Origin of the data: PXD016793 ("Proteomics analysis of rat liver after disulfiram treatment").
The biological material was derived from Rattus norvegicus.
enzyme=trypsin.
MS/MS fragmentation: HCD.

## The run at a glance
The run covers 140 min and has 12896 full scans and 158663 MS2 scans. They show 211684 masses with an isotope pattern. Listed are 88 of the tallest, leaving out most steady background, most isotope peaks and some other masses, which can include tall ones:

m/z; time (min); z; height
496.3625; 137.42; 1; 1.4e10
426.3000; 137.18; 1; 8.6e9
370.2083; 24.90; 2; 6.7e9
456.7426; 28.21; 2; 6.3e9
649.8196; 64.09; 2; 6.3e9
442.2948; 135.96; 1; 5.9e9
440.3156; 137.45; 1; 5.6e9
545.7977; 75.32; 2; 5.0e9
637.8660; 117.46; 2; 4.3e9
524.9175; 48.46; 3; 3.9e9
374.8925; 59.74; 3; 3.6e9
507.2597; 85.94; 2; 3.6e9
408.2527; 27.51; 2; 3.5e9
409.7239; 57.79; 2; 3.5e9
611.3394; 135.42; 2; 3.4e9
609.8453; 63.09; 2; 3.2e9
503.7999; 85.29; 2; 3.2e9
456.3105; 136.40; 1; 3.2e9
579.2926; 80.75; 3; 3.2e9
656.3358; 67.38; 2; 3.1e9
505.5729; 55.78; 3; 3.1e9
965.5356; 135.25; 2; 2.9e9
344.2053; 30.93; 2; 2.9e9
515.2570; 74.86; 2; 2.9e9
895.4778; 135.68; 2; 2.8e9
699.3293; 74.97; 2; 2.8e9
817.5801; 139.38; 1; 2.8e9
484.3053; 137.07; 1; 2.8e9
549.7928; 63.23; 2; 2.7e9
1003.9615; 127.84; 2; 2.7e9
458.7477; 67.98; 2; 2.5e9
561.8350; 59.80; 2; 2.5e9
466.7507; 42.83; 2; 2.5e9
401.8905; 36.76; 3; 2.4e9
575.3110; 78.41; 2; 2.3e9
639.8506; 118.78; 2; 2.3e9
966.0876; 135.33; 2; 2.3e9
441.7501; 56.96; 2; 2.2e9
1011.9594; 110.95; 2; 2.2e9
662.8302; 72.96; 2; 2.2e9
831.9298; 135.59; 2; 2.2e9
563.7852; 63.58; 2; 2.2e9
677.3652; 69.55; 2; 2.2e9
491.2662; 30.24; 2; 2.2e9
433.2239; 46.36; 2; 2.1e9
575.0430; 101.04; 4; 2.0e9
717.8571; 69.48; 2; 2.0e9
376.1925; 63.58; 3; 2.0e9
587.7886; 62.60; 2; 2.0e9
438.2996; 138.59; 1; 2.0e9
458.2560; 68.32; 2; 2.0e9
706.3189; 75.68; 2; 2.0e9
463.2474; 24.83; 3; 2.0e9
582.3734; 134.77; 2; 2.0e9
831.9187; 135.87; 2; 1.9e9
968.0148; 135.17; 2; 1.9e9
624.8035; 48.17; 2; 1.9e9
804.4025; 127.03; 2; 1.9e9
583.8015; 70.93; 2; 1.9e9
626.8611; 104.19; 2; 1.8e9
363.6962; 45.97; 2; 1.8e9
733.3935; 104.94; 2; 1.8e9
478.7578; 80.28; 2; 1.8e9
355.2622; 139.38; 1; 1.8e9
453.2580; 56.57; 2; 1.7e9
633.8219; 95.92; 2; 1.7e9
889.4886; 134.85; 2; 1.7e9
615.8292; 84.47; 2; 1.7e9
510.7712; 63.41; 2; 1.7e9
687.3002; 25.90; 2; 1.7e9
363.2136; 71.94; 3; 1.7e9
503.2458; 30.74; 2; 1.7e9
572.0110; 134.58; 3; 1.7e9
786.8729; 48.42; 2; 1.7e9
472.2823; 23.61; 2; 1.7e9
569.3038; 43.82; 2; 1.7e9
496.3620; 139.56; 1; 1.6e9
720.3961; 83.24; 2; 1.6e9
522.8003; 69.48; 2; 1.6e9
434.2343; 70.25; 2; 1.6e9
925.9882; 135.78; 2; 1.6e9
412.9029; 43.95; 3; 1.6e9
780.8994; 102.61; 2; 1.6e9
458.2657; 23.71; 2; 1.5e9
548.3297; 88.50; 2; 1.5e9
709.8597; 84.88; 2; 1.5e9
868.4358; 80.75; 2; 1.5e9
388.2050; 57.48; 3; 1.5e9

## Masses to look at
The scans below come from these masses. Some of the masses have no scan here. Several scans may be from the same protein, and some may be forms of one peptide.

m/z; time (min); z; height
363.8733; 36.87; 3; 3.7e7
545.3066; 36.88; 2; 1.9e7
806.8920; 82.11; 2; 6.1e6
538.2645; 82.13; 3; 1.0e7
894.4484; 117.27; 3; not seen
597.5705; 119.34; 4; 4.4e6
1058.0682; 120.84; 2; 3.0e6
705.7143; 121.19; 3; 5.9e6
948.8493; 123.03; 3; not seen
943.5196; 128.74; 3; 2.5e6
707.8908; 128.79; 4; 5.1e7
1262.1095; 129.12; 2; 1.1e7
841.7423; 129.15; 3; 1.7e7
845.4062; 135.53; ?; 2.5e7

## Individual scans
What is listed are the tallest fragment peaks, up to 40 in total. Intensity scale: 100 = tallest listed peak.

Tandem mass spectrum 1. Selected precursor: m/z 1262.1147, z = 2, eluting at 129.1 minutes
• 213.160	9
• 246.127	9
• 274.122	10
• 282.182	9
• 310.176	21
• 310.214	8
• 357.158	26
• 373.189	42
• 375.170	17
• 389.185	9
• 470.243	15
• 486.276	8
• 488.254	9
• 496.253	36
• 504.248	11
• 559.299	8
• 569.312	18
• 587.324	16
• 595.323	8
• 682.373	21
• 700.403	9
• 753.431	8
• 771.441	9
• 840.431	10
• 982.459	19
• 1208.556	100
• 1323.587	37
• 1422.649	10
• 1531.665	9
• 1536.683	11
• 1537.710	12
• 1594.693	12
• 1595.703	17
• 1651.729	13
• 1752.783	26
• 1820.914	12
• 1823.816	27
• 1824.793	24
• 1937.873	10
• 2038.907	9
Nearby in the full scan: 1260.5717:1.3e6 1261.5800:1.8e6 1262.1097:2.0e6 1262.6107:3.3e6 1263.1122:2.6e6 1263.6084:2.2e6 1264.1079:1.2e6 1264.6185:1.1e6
First choice: LVC[+57.0215]LTLATDNVDPEGNESVWYK
Posterior probability: 90%
Protein: a variant or close relative of Dimethylglycine dehydrogenase, mitochondrial (Dmgdh, Q63342)
Marked peaks:
- 1208.556: y10+
- 373.189: b3+
- 1323.587: y11+
- 496.253: y3+
- 1823.816: y16+
- 357.158: int C[+57.0215]LT-H2O
- 1752.783: y15+
- 310.176: y2+
- 982.459: y8+
- 569.312: b5-H2O+
- 375.170: int C[+57.0215]LT
- 587.324: b5+
- 1651.729: y14+
- 1536.683: y13+
- 274.122: int C[+57.0215]L
- 1422.649: y12+
- 246.127: int C[+57.0215]L-CO
- 488.254: int C[+57.0215]LTL
- 213.160: b2+
- 771.441: b7+
- 700.403: b6+
- 595.323: y4+
- 486.276: b4+
- 753.431: b7-H2O+

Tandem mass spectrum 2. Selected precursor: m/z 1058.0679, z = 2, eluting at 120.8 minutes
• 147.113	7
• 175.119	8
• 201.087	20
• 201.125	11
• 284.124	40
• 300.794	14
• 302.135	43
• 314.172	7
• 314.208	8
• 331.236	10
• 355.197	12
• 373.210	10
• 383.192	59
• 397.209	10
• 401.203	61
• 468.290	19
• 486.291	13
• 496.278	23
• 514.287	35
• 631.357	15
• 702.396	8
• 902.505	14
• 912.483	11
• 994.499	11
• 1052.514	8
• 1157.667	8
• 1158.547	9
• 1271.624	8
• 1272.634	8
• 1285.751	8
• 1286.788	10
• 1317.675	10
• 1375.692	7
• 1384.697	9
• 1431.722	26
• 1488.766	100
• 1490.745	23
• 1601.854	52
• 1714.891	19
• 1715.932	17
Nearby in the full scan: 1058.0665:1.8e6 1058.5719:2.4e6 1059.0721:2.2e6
First choice: AETVIIGGGC[+57.0215]VGVSLAYHLAK
Posterior probability: 99%
Protein: Dimethylglycine dehydrogenase, mitochondrial (Dmgdh, Q63342)
Marked peaks:
- 1488.766: y15+
- 401.203: b4+
- 383.192: b4-H2O+
- 1601.854: y16+
- 302.135: b3+
- 284.124: b3-H2O+
- 514.287: b5+
- 1431.722: y14+
- 496.278: b5-H2O+
- 201.087: b2+
- 468.290: y4+
- 631.357: y5+
- 902.505: y8+
- 486.291: a5+
- 201.125: y2-NH3+
- 373.210: a4+
- 331.236: y3+
- 1157.667: y11+
- 702.396: y6+
- 314.208: y3-NH3+
- 147.113: y1+

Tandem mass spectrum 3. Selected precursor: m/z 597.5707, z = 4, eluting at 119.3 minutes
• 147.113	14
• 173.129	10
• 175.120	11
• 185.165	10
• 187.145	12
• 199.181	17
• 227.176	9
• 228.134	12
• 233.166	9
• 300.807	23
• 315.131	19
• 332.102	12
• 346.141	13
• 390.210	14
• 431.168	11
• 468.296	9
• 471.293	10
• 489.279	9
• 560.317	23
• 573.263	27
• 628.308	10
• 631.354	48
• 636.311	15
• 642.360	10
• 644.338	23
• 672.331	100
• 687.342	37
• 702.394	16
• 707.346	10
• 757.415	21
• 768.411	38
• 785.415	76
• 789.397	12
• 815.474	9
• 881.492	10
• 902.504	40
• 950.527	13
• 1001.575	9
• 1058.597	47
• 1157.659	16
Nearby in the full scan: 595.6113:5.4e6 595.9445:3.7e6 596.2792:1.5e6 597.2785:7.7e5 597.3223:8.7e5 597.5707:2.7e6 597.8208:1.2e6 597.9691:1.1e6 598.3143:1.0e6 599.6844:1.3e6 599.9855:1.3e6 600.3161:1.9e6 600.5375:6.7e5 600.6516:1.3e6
First choice: DRAETVIIGGGC[+57.0215]VGVSLAYHLAK at M+1
Posterior probability: 99%
Protein: Dimethylglycine dehydrogenase, mitochondrial (Dmgdh, Q63342)
Marked peaks:
- 672.331: b6+
- 785.415: b7+
- 631.354: y5+
- 1058.597: y10+
- 902.504: y8+
- 573.263: b5+
- 644.338: a6+
- 757.415: a7+
- 199.181: int II-CO
- 702.394: y6+
- 1157.659: y11+
- 147.113: y1+
- 228.134: int IGG
- 332.102: int GGGC[+57.0215]
- 227.176: int II
- 1001.575: y9+
- 468.296: y4+
- 815.474: y7+

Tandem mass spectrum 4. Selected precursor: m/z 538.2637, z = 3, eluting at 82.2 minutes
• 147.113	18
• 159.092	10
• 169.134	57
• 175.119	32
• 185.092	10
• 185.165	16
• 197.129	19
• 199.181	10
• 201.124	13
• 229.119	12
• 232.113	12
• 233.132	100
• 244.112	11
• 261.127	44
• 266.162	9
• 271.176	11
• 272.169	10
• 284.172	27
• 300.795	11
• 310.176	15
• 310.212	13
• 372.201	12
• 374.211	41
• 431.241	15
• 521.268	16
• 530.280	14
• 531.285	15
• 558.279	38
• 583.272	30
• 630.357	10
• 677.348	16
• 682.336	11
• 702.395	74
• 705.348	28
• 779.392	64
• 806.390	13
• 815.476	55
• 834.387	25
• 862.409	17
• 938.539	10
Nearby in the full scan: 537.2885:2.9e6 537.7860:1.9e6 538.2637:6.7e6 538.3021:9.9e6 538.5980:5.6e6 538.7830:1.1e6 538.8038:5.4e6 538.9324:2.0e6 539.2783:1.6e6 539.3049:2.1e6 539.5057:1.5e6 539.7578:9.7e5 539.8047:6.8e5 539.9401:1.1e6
First choice: RTNWFEPVGSEYK
Posterior probability: 99%
Protein: a variant or close relative of Dimethylglycine dehydrogenase, mitochondrial (Dmgdh, Q63342)
Marked peaks:
- 779.392: y7+
- 558.279: b4+
- 583.272: y5+
- 705.348: b5+
- 834.387: b6+
- 147.113: y1+
- 677.348: a5+
- 310.176: y2+
- 530.280: a4+
- 806.390: a6+
- 372.201: b3+
- 682.336: y6+
- 159.092: W immonium
Likely interfering peptide: M[+15.9949]LIGTIFHK [z=2] - b2+ 261.127, y2+ 284.172, b3+ 374.211, y3+ 431.241, y6+ 702.395, y7+ 815.476

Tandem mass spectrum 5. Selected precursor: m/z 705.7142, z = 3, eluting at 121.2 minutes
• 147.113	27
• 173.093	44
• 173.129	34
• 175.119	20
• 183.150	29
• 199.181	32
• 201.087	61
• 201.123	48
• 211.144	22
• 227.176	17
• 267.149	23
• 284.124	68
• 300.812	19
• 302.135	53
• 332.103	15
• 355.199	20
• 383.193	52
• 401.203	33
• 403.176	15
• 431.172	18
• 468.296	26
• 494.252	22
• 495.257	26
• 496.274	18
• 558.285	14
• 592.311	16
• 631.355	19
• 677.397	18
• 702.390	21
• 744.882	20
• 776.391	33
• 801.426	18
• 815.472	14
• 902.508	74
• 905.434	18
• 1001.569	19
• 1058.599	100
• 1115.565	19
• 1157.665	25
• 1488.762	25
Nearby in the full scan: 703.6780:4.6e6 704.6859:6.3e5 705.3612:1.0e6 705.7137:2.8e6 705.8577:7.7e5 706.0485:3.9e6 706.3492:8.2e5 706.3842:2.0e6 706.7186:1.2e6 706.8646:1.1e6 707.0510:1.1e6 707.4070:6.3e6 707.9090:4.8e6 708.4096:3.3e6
The same neutral mass as scan 2, at another charge and at about the same time. Recurring here: scan 2's b4+, y1+, y4+, y5+, y6+, y8+, y11+ and y15+.
First choice: AETVIIGGGC[+57.0215]VGVSLAYHLAK
Posterior probability: 99%
Protein: Dimethylglycine dehydrogenase, mitochondrial (Dmgdh, Q63342)
Marked peaks:
- 1058.599: y10+
- 902.508: y8+
- 284.124: b3-H2O+
- 201.087: b2+
- 302.135: b3+
- 383.193: b4-H2O+
- 201.123: y2-NH3+
- 173.093: a2+
- 401.203: b4+
- 199.181: int II-CO
- 147.113: y1+
- 468.296: y4+
- 1488.762: y15+
- 1157.665: y11+
- 702.390: y6+
- 744.882: y15++
- 1001.569: y9+
- 631.355: y5+
- 801.426: y16++
- 496.274: b5-H2O+
- 227.176: int II
- 332.103: int GGGC[+57.0215]
- 815.472: y7+

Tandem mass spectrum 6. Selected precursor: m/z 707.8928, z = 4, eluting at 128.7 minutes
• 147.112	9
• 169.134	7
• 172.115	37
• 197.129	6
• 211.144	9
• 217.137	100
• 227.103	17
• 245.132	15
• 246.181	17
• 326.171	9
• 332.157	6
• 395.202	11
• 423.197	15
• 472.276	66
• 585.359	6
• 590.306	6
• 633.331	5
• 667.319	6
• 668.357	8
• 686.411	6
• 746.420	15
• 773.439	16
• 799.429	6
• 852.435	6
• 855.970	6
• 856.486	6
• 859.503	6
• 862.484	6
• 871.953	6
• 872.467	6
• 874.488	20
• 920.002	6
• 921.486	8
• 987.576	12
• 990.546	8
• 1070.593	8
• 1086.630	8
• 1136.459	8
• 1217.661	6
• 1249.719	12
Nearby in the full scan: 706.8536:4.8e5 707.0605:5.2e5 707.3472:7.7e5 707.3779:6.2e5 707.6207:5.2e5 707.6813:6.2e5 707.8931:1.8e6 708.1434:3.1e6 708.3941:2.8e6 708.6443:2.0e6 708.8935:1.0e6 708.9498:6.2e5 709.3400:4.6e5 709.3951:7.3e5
First choice: MIGLDHPLIPVQHQYVITSTIPEVK
Posterior probability: 99%
Protein: a variant or close relative of Dimethylglycine dehydrogenase, mitochondrial (Dmgdh, Q63342)
Marked peaks:
- 217.137: a2+
- 472.276: y4+
- 874.488: y8+
- 246.181: y2+
- 227.103: int PE
- 773.439: y7+
- 245.132: b2+
- 423.197: int GLDH
- 1249.719: y11+
- 987.576: y9+
- 326.171: int PEV
- 147.112: y1+
- 211.144: int PL
- 1086.630: y10+
- 921.486: b16++
- 990.546: b9+
- 169.134: int PV-CO
- 197.129: int PV
- 686.411: y6+
- 871.953: b15++
- 585.359: y5+
- 590.306: int PVQHQ
- 920.002: y16++
- 856.486: y8-H2O+
- 667.319: b6+

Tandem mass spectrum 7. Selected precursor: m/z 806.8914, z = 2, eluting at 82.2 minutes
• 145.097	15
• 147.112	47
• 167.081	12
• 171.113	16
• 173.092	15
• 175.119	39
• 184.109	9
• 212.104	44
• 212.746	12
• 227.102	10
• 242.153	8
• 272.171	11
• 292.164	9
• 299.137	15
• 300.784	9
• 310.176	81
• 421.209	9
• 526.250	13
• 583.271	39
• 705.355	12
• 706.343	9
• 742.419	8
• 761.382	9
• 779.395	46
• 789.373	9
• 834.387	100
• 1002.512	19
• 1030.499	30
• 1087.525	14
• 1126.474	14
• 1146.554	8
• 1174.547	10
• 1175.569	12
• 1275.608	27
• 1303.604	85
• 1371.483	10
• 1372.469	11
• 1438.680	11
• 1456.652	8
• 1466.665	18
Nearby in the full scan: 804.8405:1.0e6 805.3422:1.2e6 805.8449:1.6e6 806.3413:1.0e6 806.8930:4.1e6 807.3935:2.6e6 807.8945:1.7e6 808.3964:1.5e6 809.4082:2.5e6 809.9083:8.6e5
Same neutral mass as scan 4, at another charge and at about the same time. Shared peaks include that scan's b5+, b6+, y1+, y2+, y5+ and y7+.
First choice: RTNWFEPVGSEYK
Posterior probability: 99%
Protein: a variant or close relative of Dimethylglycine dehydrogenase, mitochondrial (Dmgdh, Q63342)
Marked peaks:
- 834.387: b6+
- 1303.604: b11+
- 310.176: y2+
- 147.112: y1+
- 779.395: y7+
- 583.271: y5+
- 1030.499: b8+
- 1275.608: a11+
- 1002.512: a8+
- 1466.665: b12+
- 1087.525: b9+
- 526.250: y4+
- 705.355: b5+
- 1438.680: y12-H2O+
- 1174.547: b10+
- 227.102: int EP
- 761.382: y7-H2O+
- 421.209: y3-H2O+
- 292.164: y2-H2O+
- 1456.652: y12+

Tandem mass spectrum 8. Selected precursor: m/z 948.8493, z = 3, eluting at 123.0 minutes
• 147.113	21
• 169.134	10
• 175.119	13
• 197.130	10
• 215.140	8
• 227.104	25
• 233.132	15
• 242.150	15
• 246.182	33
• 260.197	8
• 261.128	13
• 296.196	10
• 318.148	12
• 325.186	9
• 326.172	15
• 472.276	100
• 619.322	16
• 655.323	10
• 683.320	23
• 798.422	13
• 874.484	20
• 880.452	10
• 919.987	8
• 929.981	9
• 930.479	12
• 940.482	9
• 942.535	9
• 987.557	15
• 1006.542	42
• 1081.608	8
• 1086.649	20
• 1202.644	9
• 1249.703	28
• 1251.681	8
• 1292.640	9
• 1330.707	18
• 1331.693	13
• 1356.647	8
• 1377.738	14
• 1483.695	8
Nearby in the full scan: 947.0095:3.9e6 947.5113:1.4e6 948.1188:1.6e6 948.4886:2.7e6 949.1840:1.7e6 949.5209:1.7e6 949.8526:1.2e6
Compared with scan 6, the neutral mass is about 15.98 Da heavier. Shared peaks include scan 6's y1+, y2+, y4+, y8+, y9+, y10+, y11+ and y16++. Moved by the same mass: scan 6's b6+ to 683.320, b9+ to 1006.542.
First choice: M[+15.9949]IGLDHPLIPVQHQYVITSTIPEVK
Posterior probability: 99%
Protein: a variant or close relative of Dimethylglycine dehydrogenase, mitochondrial (Dmgdh, Q63342)
Marked peaks:
- 472.276: y4+
- 1006.542: b9+
- 246.182: y2+
- 1249.703: y11+
- 227.104: int PE
- 683.320: b6+
- 147.113: y1+
- 1086.649: y10+
- 874.484: y8+
- 1330.707: b12+
- 619.322: b6-CH4SO+
- 326.172: int PEV
- 987.557: y9+
- 233.132: a2+
- 1377.738: y12+
- 798.422: b14++
- 261.128: b2+
- 318.148: b3+
- 197.130: b2-CH4SO+
- 655.323: a6+
- 942.535: b9-CH4SO+
- 1202.644: b11+
- 325.186: int PVQ
- 919.987: y16++
- 215.140: int IT
- 1081.608: y19++

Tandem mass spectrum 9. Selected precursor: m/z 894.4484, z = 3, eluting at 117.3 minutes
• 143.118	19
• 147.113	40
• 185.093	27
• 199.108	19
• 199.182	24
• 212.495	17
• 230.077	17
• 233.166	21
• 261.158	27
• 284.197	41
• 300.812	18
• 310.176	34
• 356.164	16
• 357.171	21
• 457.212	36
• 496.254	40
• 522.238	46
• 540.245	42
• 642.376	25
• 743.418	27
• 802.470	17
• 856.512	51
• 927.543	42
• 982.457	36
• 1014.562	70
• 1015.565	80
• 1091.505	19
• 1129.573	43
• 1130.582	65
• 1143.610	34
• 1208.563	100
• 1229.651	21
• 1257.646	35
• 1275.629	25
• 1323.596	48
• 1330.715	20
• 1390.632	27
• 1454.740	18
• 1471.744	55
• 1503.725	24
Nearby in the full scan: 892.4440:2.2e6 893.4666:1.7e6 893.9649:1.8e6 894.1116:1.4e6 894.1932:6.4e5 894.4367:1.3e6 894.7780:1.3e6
First choice: RLVC[+57.0215]LTLATDNVDPEGNESVWYK at M+2
Posterior probability: 99%
Protein: a variant or close relative of Dimethylglycine dehydrogenase, mitochondrial (Dmgdh, Q63342)
Marked peaks:
- 1208.563: y10+
- 1471.744: b13+
- 856.512: b7+
- 1323.596: y11+
- 927.543: b8+
- 147.113: y1+
- 496.254: y3+
- 982.457: y8+
- 1257.646: b11+
- 310.176: y2+
- 1143.610: b10+
- 743.418: b6+
- 642.376: b5+
- 1454.740: b13-NH3+
- 230.077: int DN

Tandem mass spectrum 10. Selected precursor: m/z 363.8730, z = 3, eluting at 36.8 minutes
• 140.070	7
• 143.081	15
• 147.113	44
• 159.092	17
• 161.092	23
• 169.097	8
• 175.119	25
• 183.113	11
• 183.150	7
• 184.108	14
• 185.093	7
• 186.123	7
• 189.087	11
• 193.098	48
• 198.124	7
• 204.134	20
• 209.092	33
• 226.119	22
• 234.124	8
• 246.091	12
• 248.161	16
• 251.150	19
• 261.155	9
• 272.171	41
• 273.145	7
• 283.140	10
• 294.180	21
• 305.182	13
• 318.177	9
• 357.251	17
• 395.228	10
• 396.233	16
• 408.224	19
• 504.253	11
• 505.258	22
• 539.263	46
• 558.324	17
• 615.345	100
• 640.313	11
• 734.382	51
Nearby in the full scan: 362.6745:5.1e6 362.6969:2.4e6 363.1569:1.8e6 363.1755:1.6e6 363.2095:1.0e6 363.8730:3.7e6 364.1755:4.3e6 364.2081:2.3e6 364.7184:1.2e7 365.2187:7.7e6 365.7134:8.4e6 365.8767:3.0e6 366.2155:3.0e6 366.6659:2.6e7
First choice: LNKPANFTGK
Posterior probability: 90%
Protein: a variant or close relative of Dimethylglycine dehydrogenase, mitochondrial (Dmgdh, Q63342)
Marked peaks:
- 734.382: y7+
- 147.113: y1+
- 204.134: y2+
- 305.182: y3+
- 186.123: y2-H2O+

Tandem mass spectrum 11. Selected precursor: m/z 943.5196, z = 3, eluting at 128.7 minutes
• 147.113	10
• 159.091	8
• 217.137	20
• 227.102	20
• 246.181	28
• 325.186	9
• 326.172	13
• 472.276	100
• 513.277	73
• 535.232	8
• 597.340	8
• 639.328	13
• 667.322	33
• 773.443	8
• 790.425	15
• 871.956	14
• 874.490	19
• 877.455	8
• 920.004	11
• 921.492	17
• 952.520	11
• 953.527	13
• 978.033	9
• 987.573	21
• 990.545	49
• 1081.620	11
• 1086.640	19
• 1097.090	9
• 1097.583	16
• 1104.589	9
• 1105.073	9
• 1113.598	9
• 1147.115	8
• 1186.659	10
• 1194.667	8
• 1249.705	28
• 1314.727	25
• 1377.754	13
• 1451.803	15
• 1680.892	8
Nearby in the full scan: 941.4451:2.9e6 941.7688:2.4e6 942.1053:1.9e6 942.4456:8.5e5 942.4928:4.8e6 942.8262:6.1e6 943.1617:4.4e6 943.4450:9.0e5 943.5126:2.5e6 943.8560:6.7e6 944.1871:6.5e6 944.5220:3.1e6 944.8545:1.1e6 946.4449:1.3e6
The same neutral mass as scan 6, at another charge and at about the same time. The peaks in common include scan 6's y2+, y4+, y7+, y8+, y9+, y10+, y11+ and y16++.
First choice: MIGLDHPLIPVQHQYVITSTIPEVK
Posterior probability: 99%
Protein: a variant or close relative of Dimethylglycine dehydrogenase, mitochondrial (Dmgdh, Q63342)
Marked peaks:
- 472.276: y4+
- 990.545: b9+
- 667.322: b6+
- 1249.705: y11+
- 246.181: y2+
- 1314.727: b12+
- 987.573: y9+
- 217.137: a2+
- 227.102: int PE
- 1086.640: y10+
- 874.490: y8+
- 921.492: b16++
- 790.425: b14++
- 871.956: b15++
- 326.172: int PEV
- 639.328: a6+
- 1377.754: y12+
- 1081.620: y19++
- 920.004: y16++
- 147.113: y1+
- 1186.659: b11+
- 978.033: b17++
- 325.186: int PVQ
- 1113.598: b20-H2O++
- 773.443: y7+
- 877.455: b8+

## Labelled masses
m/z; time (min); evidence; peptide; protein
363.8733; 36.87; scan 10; LNKPANFTGK; a variant or close relative of Dmgdh
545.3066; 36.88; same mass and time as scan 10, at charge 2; LNKPANFTGK; a variant or close relative of Dmgdh
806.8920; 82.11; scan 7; RTNWFEPVGSEYK; a variant or close relative of Dmgdh
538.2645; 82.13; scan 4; RTNWFEPVGSEYK; a variant or close relative of Dmgdh
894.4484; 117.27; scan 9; RLVC[+57.0215]LTLATDNVDPEGNESVWYK at M+2; a variant or close relative of Dmgdh
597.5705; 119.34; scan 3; DRAETVIIGGGC[+57.0215]VGVSLAYHLAK at M+1; Dmgdh
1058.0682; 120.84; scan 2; AETVIIGGGC[+57.0215]VGVSLAYHLAK; Dmgdh
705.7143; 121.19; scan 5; AETVIIGGGC[+57.0215]VGVSLAYHLAK; Dmgdh
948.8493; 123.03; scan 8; M[+15.9949]IGLDHPLIPVQHQYVITSTIPEVK; a variant or close relative of Dmgdh
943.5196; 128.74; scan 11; MIGLDHPLIPVQHQYVITSTIPEVK; a variant or close relative of Dmgdh
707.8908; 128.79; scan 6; MIGLDHPLIPVQHQYVITSTIPEVK; a variant or close relative of Dmgdh
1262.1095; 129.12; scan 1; LVC[+57.0215]LTLATDNVDPEGNESVWYK; a variant or close relative of Dmgdh
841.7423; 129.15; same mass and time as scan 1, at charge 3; LVC[+57.0215]LTLATDNVDPEGNESVWYK; a variant or close relative of Dmgdh
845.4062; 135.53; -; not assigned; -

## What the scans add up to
- Scans 1, 2, 3, 4, 5, 6, 7, 8, 9, 10 and 11: 7 peptides of Dimethylglycine dehydrogenase, mitochondrial (Dmgdh, Q63342) or of its close relatives.